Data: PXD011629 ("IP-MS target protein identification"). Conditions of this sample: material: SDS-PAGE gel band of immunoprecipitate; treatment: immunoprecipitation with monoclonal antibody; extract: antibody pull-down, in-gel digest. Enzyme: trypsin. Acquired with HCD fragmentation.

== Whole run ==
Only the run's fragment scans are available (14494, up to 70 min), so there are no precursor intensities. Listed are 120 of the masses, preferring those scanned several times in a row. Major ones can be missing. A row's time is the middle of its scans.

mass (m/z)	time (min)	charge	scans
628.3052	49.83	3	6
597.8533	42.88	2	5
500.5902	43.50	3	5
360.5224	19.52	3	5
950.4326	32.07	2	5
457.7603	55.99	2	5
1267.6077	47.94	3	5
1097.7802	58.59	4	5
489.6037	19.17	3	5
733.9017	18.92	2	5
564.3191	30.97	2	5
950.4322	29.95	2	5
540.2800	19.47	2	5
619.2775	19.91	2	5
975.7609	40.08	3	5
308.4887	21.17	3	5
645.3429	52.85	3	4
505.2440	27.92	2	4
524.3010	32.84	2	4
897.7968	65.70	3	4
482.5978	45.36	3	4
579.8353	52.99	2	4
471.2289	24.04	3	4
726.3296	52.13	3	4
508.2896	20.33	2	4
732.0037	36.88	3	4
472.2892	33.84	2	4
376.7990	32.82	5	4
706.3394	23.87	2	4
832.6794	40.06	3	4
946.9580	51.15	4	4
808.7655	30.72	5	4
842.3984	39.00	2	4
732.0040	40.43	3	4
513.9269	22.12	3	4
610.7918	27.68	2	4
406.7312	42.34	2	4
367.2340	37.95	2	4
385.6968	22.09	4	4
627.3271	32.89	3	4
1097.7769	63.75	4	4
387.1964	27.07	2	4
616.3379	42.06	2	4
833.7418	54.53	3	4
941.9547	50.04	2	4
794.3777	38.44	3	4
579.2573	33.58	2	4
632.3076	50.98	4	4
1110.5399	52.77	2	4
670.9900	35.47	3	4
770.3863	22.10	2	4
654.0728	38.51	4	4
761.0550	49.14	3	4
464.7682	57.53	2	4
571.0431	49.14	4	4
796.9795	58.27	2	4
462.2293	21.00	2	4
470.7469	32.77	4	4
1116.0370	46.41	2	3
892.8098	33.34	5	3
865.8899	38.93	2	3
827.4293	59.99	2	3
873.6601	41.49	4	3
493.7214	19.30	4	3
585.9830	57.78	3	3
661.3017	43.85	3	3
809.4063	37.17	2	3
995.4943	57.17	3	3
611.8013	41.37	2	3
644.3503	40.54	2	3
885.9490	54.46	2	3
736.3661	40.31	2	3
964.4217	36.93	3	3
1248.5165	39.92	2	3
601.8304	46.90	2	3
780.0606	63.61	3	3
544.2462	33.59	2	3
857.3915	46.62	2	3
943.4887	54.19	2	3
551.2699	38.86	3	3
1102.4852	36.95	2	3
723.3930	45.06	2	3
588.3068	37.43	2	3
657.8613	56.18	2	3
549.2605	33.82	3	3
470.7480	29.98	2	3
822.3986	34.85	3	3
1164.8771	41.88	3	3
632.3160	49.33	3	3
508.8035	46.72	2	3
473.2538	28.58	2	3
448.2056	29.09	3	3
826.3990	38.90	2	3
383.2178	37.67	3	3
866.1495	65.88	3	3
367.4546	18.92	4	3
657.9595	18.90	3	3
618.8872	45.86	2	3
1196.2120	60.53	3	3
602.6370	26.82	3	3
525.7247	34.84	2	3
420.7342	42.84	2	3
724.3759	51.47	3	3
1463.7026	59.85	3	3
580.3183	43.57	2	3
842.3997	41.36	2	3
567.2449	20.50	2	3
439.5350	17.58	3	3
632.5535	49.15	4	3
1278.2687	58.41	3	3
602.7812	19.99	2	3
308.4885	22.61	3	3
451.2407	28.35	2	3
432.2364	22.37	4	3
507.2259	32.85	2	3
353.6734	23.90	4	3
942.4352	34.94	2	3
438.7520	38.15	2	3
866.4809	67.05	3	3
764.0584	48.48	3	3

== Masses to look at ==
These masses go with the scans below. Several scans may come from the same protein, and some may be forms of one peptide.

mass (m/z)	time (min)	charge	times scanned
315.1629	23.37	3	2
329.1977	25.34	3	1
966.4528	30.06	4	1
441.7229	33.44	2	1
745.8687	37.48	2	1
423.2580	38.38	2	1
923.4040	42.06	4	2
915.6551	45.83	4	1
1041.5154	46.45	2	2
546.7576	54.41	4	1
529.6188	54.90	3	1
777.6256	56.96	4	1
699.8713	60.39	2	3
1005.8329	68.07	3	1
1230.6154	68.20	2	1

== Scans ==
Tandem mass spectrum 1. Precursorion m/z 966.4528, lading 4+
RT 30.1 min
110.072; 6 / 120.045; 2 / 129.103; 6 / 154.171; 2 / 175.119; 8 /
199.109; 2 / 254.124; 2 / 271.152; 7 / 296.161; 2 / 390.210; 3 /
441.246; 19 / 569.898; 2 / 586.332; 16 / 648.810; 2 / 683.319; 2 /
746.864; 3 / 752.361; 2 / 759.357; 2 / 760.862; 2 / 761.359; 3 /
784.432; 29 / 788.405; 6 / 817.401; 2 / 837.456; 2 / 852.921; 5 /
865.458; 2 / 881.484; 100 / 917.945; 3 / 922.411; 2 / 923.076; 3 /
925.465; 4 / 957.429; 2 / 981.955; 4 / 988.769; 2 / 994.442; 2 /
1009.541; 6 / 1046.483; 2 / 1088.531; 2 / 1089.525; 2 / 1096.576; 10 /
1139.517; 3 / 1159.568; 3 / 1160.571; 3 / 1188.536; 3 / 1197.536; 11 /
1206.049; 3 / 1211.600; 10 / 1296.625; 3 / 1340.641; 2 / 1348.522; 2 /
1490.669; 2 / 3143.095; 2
ID: not identified

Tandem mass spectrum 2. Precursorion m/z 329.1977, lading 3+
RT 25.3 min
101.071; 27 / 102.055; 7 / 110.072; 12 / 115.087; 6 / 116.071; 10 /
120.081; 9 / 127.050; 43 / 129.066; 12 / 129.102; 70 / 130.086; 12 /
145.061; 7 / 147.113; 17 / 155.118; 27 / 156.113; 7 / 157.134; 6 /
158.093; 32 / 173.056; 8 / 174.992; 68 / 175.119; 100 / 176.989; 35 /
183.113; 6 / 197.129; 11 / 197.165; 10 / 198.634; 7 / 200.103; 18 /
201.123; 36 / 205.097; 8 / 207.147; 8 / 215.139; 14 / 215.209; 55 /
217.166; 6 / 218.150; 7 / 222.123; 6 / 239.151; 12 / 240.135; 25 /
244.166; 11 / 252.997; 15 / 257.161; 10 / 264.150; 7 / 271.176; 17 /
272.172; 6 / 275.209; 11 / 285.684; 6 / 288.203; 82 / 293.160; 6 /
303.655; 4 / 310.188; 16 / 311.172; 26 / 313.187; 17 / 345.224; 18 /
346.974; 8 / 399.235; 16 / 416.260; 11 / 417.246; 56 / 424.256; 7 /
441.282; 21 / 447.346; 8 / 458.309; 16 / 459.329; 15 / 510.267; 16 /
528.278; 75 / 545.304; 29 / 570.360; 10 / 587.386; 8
ID: KQAIQELR
Conf.: 0.99
From: Large ribosomal subunit protein mL38 (MRPL38, Q96DV4, Homo sapiens)
Peak labels: 175.119: y1 | 288.203: y2 | 417.246: y3 | 545.304: y4 | 257.161: b2 | 441.282: b4 | 158.093: y1-NH3 | 271.176: y2-NH3 | 399.235: y3-H2O | 528.278: y4-NH3 | 264.150: y4-H2O^2+ | 239.151: b2-H2O | 240.135: b2-NH3 | 120.081: b2-H2O^2+ | 310.188: b3-H2O | 311.172: b3-NH3 | 424.256: b4-NH3 | 200.103: internal QA | 313.187: internal QAI | 101.071: imm. Q | 102.055: imm. E

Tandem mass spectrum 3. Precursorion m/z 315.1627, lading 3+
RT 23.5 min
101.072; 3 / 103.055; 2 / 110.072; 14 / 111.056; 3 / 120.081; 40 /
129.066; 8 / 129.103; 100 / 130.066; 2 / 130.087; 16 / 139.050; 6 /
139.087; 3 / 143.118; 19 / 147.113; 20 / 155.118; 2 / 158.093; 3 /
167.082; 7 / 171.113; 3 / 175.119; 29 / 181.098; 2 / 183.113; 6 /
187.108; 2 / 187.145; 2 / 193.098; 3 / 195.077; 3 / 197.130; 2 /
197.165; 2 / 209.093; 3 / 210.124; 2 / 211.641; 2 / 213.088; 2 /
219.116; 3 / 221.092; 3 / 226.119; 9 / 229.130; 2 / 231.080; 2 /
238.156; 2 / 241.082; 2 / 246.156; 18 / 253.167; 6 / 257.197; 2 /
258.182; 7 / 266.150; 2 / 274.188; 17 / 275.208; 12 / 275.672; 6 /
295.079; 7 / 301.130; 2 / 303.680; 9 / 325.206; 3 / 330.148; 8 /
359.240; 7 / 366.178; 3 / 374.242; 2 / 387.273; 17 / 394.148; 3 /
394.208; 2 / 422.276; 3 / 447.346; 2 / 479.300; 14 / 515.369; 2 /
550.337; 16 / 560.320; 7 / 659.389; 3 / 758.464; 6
ID: M(+15.99)M(+15.99)VAGFKK
Conf.: 0.99
From: Heterogeneous nuclear ribonucleoprotein U (HNRNPU, Q00839, Homo sapiens)
Peak labels: 147.113: y1 | 275.208: y2 | 422.276: y3 | 211.641: y3^2+ | 479.300: y4 | 550.337: y5 | 275.672: y5^2+ | 325.206: y6^2+ | 266.150: y7^3+ | 295.079: b2 | 394.148: b3 | 129.103: y1-H2O | 130.087: y1-NH3 | 257.197: y2-H2O | 258.182: y2-NH3 | 231.080: b2-CH4SO | 330.148: b3-CH4SO | 120.081: imm. F

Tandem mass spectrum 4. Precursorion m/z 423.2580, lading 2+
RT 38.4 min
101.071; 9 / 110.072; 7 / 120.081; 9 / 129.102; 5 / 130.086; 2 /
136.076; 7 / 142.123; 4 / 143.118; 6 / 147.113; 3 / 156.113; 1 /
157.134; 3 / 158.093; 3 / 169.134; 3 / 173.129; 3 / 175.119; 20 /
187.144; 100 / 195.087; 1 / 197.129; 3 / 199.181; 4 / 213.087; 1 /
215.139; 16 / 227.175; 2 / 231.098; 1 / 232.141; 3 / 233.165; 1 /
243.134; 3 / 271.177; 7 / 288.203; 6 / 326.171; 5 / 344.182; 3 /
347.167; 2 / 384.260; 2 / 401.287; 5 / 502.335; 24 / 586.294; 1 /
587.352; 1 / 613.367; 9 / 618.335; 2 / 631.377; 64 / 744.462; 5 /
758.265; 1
ID: TLETLIR
Conf.: 0.50
Lower-ranked matches: TLETLLR (0.50)
The sequence fits with Ile and with Leu.
From: DNA replication licensing factor MCM3 (MCM3, P25205, Homo sapiens) (or a close relative)
Peak labels for the first candidate: 175.119: y1 | 288.203: y2 | 401.287: y3 | 502.335: y4 | 631.377: y5 | 744.462: y6 | 215.139: b2 | 344.182: b3 | 158.093: y1-NH3 | 271.177: y2-NH3 | 384.260: y3-NH3 | 613.367: y5-H2O | 197.129: b2-H2O | 326.171: b3-H2O | 187.144: a2 | 199.181: internal LI-CO | 213.087: internal ET-H2O | 227.175: internal LI | 231.098: internal ET | 243.134: internal LE

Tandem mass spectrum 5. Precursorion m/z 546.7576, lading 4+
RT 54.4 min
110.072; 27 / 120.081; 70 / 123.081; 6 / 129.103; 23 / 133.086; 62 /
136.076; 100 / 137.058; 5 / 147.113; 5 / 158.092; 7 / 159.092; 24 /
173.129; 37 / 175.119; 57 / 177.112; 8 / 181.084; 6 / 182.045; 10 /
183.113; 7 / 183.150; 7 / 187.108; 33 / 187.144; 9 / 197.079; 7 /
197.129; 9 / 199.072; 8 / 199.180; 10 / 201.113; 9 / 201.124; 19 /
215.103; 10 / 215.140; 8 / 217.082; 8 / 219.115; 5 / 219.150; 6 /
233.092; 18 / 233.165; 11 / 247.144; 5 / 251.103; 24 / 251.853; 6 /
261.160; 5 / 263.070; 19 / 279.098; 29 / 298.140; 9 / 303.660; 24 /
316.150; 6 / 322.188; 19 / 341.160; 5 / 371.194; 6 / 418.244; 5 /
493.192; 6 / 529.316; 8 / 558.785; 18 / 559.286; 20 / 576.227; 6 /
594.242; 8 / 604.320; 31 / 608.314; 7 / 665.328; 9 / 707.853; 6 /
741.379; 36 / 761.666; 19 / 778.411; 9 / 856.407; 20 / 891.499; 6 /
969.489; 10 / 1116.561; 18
ID: YDVDTLDM(+15.99)VFLDHWKDR
Conf.: 0.99
From: Catechol O-methyltransferase (COMT, P21964, Homo sapiens)
Peak labels: 175.119: y1 | 418.244: y3 | 604.320: y4 | 741.379: y5 | 371.194: y5^2+ | 856.407: y6 | 969.489: y7 | 1116.561: y8 | 558.785: y8^2+ | 608.314: y9^2+ | 279.098: b2 | 493.192: b4 | 594.242: b5 | 158.092: y1-NH3 | 201.113: y3-NH3^2+ | 576.227: b5-H2O | 251.103: a2 | 187.108: internal DV-CO | 187.144: internal TL-CO | 197.129: internal TL-H2O | 199.072: internal DT-H2O | 215.103: internal DV | 215.140: internal TL | 217.082: internal DT | 219.150: internal VF-CO | 233.165: internal FL-CO | 247.144: internal VF | 261.160: internal FL | 263.070: internal DM(+15.99) | 298.140: internal VDT-H2O | 316.150: internal VDT | 110.072: imm. H | 120.081: imm. F | 136.076: imm. Y | 159.092: imm. W | 559.286: y8^2+ iso1

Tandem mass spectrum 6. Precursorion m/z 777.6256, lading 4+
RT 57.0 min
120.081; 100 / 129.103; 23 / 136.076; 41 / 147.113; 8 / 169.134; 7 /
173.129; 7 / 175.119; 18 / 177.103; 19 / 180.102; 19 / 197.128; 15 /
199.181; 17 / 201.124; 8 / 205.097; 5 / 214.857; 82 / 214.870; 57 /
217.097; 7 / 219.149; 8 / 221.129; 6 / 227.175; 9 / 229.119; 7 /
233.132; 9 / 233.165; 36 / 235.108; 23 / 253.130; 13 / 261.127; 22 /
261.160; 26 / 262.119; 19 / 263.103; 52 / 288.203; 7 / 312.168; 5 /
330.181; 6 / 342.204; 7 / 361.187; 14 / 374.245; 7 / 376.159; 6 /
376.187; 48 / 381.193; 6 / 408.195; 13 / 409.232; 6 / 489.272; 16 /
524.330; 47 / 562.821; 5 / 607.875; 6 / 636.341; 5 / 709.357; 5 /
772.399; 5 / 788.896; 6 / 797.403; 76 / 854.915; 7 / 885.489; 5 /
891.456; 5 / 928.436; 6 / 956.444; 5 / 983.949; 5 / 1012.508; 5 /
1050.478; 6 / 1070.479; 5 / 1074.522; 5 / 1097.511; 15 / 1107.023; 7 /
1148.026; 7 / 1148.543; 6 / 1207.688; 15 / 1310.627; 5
ID: FDLLFIM(+15.99)LDQM(+15.99)DPEQDREISDHVLR
Conf.: 0.99
From: DNA replication licensing factor MCM3 (MCM3, P25205, Homo sapiens)
Peak labels: 175.119: y1 | 288.203: y2 | 524.330: y4 | 797.403: y13^2+ | 854.915: y14^2+ | 928.436: y15^2+ | 263.103: b2 | 376.187: b3 | 489.272: b4 | 636.341: b5 | 709.357: y6-NH3 | 788.896: y13-NH3^2+ | 983.949: y16-NH3^2+ | 1097.511: y18-H2O^2+ | 235.108: a2 | 173.129: internal IS-CO | 199.181: internal LL-CO | 201.124: internal IS | 227.175: internal LL | 229.119: internal DL | 233.132: internal IM(+15.99)-CO | 233.165: internal LF-CO | 261.127: internal IM(+15.99) | 261.160: internal LF | 342.204: internal DLL | 374.245: internal LLF | 408.195: internal FIM(+15.99) | 120.081: imm. F

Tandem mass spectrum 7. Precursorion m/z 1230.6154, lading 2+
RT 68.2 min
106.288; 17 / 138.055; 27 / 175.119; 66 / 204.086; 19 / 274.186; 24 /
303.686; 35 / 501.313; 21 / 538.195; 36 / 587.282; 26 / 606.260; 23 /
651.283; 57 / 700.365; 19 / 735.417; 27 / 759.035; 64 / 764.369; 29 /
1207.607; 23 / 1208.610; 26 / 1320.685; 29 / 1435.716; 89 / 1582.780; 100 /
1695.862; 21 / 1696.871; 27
ID: DAM(+15.99)GFLLLFDLTNEQSFLNVR at M+1
Conf.: 0.99
From: Ras-related protein Rab-27A (RAB27A, P51159, Homo sapiens)
Peak labels: 175.119: y1 | 274.186: y2 | 501.313: y4 | 735.417: y6 | 1207.607: y10 | 1320.685: y11 | 1435.716: y12 | 1582.780: y13 | 1695.862: y14 | 538.195: b5 | 651.283: b6 | 764.369: b7 | 587.282: b6-CH4SO | 700.365: b7-CH4SO | 1208.610: y10 iso1 | 1696.871: y14 iso1

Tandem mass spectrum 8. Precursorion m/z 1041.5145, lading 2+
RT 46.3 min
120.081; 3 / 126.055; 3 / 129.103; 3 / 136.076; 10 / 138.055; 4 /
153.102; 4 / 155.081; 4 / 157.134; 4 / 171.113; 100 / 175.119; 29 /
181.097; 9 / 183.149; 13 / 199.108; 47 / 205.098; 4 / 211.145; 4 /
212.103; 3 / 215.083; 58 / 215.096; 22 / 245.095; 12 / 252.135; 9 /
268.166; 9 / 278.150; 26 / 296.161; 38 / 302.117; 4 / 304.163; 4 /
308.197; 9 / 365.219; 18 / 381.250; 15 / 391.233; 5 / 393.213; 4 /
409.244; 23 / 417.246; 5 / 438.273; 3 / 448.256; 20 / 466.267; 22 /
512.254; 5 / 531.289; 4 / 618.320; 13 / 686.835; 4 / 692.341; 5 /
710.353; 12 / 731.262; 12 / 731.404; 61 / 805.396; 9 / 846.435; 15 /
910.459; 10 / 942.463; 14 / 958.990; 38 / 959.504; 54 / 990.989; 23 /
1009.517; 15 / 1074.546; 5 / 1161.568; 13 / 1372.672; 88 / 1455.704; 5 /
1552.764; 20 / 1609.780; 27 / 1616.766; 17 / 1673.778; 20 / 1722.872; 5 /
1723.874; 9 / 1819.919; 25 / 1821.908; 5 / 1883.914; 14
ID: TPPLGPM(+15.99)PNSDIDLSNLER
Conf.: 0.99
From: Large ribosomal subunit protein mL38 (MRPL38, Q96DV4, Homo sapiens)
Peak labels: 175.119: y1 | 304.163: y2 | 417.246: y3 | 531.289: y4 | 618.320: y5 | 731.404: y6 | 846.435: y7 | 1074.546: y9 | 1161.568: y10 | 1372.672: y12 | 686.835: y12^2+ | 1616.766: y14 | 1673.778: y15 | 1883.914: y17 | 942.463: y17^2+ | 990.989: y18^2+ | 199.108: b2 | 296.161: b3 | 409.244: b4 | 466.267: b5 | 710.353: b7 | 1455.704: y13-CH4SO | 1552.764: y14-CH4SO | 1609.780: y15-CH4SO | 1722.872: y16-CH4SO | 1819.919: y17-CH4SO | 910.459: y17-CH4SO^2+ | 958.990: y18-CH4SO^2+ | 181.097: b2-H2O | 278.150: b3-H2O | 391.233: b4-H2O | 448.256: b5-H2O | 692.341: b7-H2O | 171.113: a2 | 268.166: a3 | 381.250: a4 | 438.273: a5 | 1009.517: prec-CH4SO^2+ | 155.081: internal GP | 183.149: internal PL-CO | 211.145: internal PL | 212.103: internal PN | 245.095: internal PM(+15.99) | 302.117: internal GPM(+15.99) | 308.197: internal PPL | 365.219: internal PPLG | 512.254: internal PLGPM(+15.99) | 1723.874: y16-CH4SO iso1

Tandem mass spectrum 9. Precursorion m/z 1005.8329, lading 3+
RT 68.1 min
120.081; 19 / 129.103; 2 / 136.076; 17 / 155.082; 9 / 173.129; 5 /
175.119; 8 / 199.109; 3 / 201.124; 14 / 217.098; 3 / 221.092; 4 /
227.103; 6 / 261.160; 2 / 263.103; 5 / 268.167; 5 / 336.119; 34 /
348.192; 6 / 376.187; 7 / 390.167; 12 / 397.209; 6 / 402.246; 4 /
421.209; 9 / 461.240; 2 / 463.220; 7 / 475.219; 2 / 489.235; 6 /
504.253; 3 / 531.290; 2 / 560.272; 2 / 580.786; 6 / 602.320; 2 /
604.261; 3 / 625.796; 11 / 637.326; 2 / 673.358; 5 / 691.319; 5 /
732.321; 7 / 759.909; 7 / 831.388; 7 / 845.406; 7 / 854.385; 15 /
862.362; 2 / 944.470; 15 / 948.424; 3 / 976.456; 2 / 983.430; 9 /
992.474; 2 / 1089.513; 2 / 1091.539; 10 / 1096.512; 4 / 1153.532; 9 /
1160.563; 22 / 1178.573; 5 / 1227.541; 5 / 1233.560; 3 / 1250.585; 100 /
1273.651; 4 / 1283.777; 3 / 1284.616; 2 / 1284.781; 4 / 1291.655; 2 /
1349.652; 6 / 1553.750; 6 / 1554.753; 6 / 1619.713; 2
ID: VPFTEEQLFSIFDIVPGLEYC(+57.02)EVQR
Conf.: 0.99
From: RNA-binding protein 45 (RBM45, Q8IUH3, Homo sapiens)
Peak labels: 175.119: y1 | 402.246: y3 | 531.290: y4 | 691.319: y5 | 854.385: y6 | 983.430: y7 | 1096.512: y8 | 1153.532: y9 | 1250.585: y10 | 625.796: y10^2+ | 1349.652: y11 | 831.388: b7 | 944.470: b8 | 1091.539: b9 | 1178.573: b10 | 1291.655: b11 | 1553.750: b13 | 1233.560: y10-NH3 | 1160.563: b10-H2O | 1273.651: b11-H2O | 155.082: internal PG | 173.129: internal SI-CO | 201.124: internal SI | 261.160: internal LF | 263.103: internal FD | 268.167: internal PGL | 348.192: internal LFS | 376.187: internal IFD | 397.209: internal PGLE | 463.220: internal SIFD | 475.219: internal PFTE | 560.272: internal PGLEY | 604.261: internal PFTEE | 732.321: internal PFTEEQ | 120.081: imm. F | 136.076: imm. Y | 1554.753: b13 iso1

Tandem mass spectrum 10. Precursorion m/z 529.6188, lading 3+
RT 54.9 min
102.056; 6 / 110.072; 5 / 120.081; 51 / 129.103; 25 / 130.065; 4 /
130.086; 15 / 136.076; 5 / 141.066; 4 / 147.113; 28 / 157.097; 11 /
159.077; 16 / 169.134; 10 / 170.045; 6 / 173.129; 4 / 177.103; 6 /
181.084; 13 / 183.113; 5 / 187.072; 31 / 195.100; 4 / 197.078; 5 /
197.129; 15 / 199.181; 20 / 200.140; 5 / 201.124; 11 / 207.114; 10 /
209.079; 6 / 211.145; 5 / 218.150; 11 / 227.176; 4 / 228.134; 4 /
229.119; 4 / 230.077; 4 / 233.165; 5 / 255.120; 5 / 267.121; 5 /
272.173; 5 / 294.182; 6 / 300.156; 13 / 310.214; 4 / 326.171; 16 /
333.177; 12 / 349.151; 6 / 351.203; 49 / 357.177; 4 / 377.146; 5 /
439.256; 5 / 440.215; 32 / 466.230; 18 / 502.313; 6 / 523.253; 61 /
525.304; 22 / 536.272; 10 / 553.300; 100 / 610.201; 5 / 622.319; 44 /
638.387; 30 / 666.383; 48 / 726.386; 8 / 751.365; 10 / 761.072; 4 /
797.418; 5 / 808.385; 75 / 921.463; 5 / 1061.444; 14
ID: IPVENILGEVGDGFK
Conf.: 0.99
From: Complex I assembly factor ACAD9, mitochondrial (ACAD9, Q9H845, Homo sapiens)
Peak labels: 147.113: y1 | 294.182: y2 | 351.203: y3 | 466.230: y4 | 523.253: y5 | 622.319: y6 | 751.365: y7 | 808.385: y8 | 921.463: y9 | 211.145: b2 | 310.214: b3 | 439.256: b4 | 553.300: b5 | 666.383: b6 | 129.103: y1-H2O | 130.086: y1-NH3 | 536.272: b5-NH3 | 525.304: a5 | 638.387: a6 | 157.097: internal VG | 159.077: internal GE-CO | 169.134: internal PV-CO | 187.072: internal GE | 197.129: internal PV | 199.181: internal IL-CO | 200.140: internal NI-CO | 201.124: internal VE-CO | 227.176: internal IL | 228.134: internal NI | 229.119: internal VE | 230.077: internal GDG | 300.156: internal LGE | 326.171: internal PVE | 357.177: internal ENI | 377.146: internal GDGF | 440.215: internal PVEN | 102.056: imm. E | 120.081: imm. F

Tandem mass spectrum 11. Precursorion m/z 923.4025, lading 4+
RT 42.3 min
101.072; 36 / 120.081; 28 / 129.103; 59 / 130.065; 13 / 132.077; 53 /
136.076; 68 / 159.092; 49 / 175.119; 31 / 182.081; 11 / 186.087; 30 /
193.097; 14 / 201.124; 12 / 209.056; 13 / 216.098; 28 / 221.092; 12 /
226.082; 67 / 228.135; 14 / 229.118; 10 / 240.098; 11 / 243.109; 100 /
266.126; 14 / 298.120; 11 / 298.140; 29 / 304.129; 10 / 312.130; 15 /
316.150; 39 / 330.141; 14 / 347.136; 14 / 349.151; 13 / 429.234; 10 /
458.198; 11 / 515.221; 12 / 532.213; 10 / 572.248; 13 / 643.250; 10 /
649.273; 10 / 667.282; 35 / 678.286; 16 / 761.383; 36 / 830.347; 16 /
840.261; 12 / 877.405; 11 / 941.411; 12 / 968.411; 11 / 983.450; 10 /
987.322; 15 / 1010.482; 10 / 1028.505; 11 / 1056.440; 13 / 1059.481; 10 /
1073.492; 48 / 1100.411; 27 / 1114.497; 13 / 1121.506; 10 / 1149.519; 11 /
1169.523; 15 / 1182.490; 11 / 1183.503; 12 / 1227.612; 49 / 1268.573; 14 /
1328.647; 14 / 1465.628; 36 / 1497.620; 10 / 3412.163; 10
ID: NQSQGYNQW(+31.99)QQGQFWGQKPWSQHYHQGYY
Conf.: 0.15
Lower-ranked matches: NQSQGYNQWQQGQFW(+31.99)GQKPWSQHYHQGYY (0.15)
The doubt is over which residue is modified.
From: Heterogeneous nuclear ribonucleoprotein U (HNRNPU, Q00839, Homo sapiens), if the peptide is right
Peak labels for the first candidate: 182.081: y1 | 667.282: y5 | 830.347: y6 | 1182.490: y9 | 1465.628: y11 | 243.109: b2 | 330.141: b3 | 458.198: b4 | 515.221: b5 | 678.286: b6 | 1268.573: y20-NH3^2+ | 226.082: b2-NH3 | 312.130: b3-H2O | 349.151: internal QGY | 532.213: internal W(+31.99)QQG | 101.072: imm. Q | 120.081: imm. F | 136.076: imm. Y | 159.092: imm. W | 1183.503: y9 iso1

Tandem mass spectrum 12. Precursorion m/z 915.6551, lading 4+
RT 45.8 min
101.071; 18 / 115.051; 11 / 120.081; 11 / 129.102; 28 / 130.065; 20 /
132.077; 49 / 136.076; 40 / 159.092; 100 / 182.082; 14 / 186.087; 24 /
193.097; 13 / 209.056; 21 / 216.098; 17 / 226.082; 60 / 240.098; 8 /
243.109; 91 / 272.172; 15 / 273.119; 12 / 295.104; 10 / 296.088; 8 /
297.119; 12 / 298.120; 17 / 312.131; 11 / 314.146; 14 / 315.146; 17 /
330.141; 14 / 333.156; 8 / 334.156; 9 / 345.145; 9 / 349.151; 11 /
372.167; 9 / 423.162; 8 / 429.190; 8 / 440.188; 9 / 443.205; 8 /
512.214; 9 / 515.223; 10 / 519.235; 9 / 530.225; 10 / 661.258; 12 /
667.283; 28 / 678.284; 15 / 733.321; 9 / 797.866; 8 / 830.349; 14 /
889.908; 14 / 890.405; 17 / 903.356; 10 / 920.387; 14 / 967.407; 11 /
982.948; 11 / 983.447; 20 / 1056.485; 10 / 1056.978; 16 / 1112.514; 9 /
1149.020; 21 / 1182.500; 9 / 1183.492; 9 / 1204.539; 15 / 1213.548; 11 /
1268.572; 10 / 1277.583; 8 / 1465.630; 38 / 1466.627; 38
ID: NQSQGYNQWQQ(+0.98)GQFWGQKPWSQHYHQGYY
Conf.: 0.50
Lower-ranked matches: NQSQGYNQWQQGQFWGQKPWSQHYHQGYY at M+1 (0.35); NQSQGYNQWQ(+0.98)QGQFWGQKPWSQHYHQGYY (0.10)
From: Heterogeneous nuclear ribonucleoprotein U (HNRNPU, Q00839, Homo sapiens)
Peak labels for the first candidate: 182.082: y1 | 345.145: y2 | 530.225: y4 | 667.283: y5 | 830.349: y6 | 967.407: y7 | 1182.500: y9 | 1465.630: y11 | 733.321: y11^2+ | 889.908: y14^2+ | 982.948: y15^2+ | 1056.485: y16^2+ | 1149.020: y18^2+ | 1213.548: y19^2+ | 1277.583: y20^2+ | 243.109: b2 | 330.141: b3 | 515.223: b5 | 678.284: b6 | 920.387: b8 | 512.214: y4-H2O | 1204.539: y19-H2O^2+ | 1268.572: y20-H2O^2+ | 226.082: b2-NH3 | 312.131: b3-H2O | 440.188: b4-H2O | 661.258: b6-NH3 | 903.356: b8-NH3 | 186.087: internal QG | 216.098: internal QS | 273.119: internal SQG | 315.146: internal QW | 333.156: internal GQF | 334.156: internal FW | 349.151: internal QGY | 372.167: internal WGQ | 429.190: internal NQW | 443.205: internal QWQ | 519.235: internal GQFW | 101.071: imm. Q | 120.081: imm. F | 136.076: imm. Y | 159.092: imm. W | 890.405: y14^2+ iso1 | 983.447: y15^2+ iso1 | 1056.978: y16^2+ iso1 | 1466.627: y11 iso1

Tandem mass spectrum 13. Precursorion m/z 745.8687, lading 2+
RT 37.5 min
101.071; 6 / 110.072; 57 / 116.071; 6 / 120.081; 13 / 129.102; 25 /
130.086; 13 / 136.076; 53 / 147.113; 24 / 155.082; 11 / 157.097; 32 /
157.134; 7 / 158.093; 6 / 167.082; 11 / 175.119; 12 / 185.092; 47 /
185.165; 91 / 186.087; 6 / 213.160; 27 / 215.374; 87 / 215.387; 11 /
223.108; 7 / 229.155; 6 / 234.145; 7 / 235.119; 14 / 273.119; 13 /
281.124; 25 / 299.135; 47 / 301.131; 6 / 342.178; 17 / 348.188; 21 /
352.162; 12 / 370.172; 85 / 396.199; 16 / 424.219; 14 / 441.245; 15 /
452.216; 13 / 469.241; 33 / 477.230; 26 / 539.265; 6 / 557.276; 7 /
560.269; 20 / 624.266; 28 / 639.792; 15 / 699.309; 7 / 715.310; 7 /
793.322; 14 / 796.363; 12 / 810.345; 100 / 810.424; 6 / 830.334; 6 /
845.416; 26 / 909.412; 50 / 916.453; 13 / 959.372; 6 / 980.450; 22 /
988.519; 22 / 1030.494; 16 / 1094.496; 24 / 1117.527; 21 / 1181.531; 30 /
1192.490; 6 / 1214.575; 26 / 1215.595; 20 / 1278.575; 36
ID: VLPSNAVWM(+15.99)ENSK
Conf.: 0.99
From: Acyl-coenzyme A thioesterase 9, mitochondrial (ACOT9, Q9Y305, Homo sapiens)
Peak labels: 147.113: y1 | 234.145: y2 | 348.188: y3 | 477.230: y4 | 624.266: y5 | 810.345: y6 | 909.412: y7 | 980.450: y8 | 1094.496: y9 | 1181.531: y10 | 1278.575: y11 | 639.792: y11^2+ | 213.160: b2 | 129.102: y1-H2O | 130.086: y1-NH3 | 560.269: y5-CH4SO | 793.322: y6-NH3 | 845.416: y7-CH4SO | 916.453: y8-CH4SO | 1030.494: y9-CH4SO | 1117.527: y10-CH4SO | 1214.575: y11-CH4SO | 185.165: a2 | 273.119: internal SNA | 281.124: internal PSN-H2O | 299.135: internal PSN | 370.172: internal PSNA | 469.241: internal PSNAV

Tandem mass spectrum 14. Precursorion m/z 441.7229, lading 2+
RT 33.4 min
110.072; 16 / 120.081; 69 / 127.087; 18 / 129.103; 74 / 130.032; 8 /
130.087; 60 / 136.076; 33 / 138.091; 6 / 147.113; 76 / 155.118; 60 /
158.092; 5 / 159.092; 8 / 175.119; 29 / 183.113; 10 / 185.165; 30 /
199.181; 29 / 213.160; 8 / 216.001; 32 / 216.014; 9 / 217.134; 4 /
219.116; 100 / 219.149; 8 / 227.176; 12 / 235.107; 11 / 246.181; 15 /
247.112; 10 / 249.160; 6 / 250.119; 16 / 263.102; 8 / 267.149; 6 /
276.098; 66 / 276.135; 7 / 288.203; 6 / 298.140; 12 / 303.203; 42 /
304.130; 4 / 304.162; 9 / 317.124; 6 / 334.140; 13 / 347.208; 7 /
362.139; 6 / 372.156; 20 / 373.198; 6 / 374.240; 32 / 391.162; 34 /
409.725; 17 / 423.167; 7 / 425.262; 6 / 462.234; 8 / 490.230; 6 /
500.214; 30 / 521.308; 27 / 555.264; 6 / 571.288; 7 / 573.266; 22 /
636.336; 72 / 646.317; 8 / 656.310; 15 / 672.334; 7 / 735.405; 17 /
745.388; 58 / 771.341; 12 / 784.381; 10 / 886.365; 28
ID: M(+15.99)VDFAGVK
Conf.: 0.99
From: Catechol O-methyltransferase (COMT, P21964, Homo sapiens)
Peak labels: 147.113: y1 | 246.181: y2 | 303.203: y3 | 374.240: y4 | 521.308: y5 | 636.336: y6 | 735.405: y7 | 247.112: b2 | 362.139: b3 | 129.103: y1-H2O | 130.087: y1-NH3 | 183.113: b2-CH4SO | 298.140: b3-CH4SO | 573.266: b6-CH4SO | 672.334: b7-CH4SO | 219.116: a2 | 334.140: a3 | 409.725: prec-CH4SO^2+ | 276.135: internal FAG | 391.162: internal DFAG | 120.081: imm. F

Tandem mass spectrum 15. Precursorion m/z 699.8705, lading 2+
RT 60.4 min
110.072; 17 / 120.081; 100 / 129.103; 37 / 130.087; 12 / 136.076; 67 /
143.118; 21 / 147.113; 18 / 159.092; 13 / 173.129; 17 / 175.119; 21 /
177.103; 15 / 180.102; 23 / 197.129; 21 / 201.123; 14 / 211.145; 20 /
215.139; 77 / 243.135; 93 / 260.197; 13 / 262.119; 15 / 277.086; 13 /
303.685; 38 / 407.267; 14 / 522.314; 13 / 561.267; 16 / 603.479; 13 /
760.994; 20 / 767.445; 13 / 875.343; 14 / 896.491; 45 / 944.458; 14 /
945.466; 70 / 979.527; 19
ID: LEIM(+15.99)EFVNFLK
Conf.: 0.99
From: Mitochondrial inner membrane m-AAA protease component AFG3L2 (AFG3L2, Q9Y4W6, Homo sapiens)
Peak labels: 147.113: y1 | 260.197: y2 | 407.267: y3 | 767.445: y6 | 896.491: y7 | 243.135: b2 | 129.103: y1-H2O | 130.087: y1-NH3 | 979.527: y8-CH4SO | 215.139: a2 | 262.119: internal NF | 277.086: internal M(+15.99)E | 120.081: imm. F

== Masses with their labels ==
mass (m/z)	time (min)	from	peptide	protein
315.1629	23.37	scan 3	M(+15.99)M(+15.99)VAGFKK	HNRNPU
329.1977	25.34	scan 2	KQAIQELR	MRPL38
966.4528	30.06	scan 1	unknown	-
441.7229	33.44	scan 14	M(+15.99)VDFAGVK	COMT
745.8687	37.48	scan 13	VLPSNAVWM(+15.99)ENSK	ACOT9
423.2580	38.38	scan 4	TLETLIR (I or L uncertain)	MCM3 (or a close relative)
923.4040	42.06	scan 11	NQSQGYNQW(+31.99)QQGQFWGQKPWSQHYHQGYY (only a guess)	HNRNPU, if the peptide is right
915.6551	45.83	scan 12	NQSQGYNQWQQ(+0.98)GQFWGQKPWSQHYHQGYY (modification uncertain)	HNRNPU
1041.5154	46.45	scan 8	TPPLGPM(+15.99)PNSDIDLSNLER	MRPL38
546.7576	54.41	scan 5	YDVDTLDM(+15.99)VFLDHWKDR	COMT
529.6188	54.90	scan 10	IPVENILGEVGDGFK	ACAD9
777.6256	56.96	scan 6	FDLLFIM(+15.99)LDQM(+15.99)DPEQDREISDHVLR	MCM3
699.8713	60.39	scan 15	LEIM(+15.99)EFVNFLK	AFG3L2
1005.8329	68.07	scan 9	VPFTEEQLFSIFDIVPGLEYC(+57.02)EVQR	RBM45
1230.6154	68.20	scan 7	DAM(+15.99)GFLLLFDLTNEQSFLNVR at M+1	RAB27A

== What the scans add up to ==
- Scans 2 and 8: 2 peptides of Large ribosomal subunit protein mL38 (MRPL38, Q96DV4, Homo sapiens). These scans cover residues 29-47 and 107-114 of its 380 residues.
- Scans 3 and 12: 2 peptides of Heterogeneous nuclear ribonucleoprotein U (HNRNPU, Q00839, Homo sapiens). These scans cover residues 537-544 and 797-825 of its 825 residues. Scan 11 may belong here too.
- Scans 4 and 6: 2 peptides of DNA replication licensing factor MCM3 (MCM3, P25205, Homo sapiens). These scans cover residues 479-503 and 617-623 of its 808 residues. 1 of the peptides could also come from a close relative.
- Scans 5 and 14: 2 peptides of Catechol O-methyltransferase (COMT, P21964, Homo sapiens). These scans cover residues 152-159 and 180-196 of its 271 residues.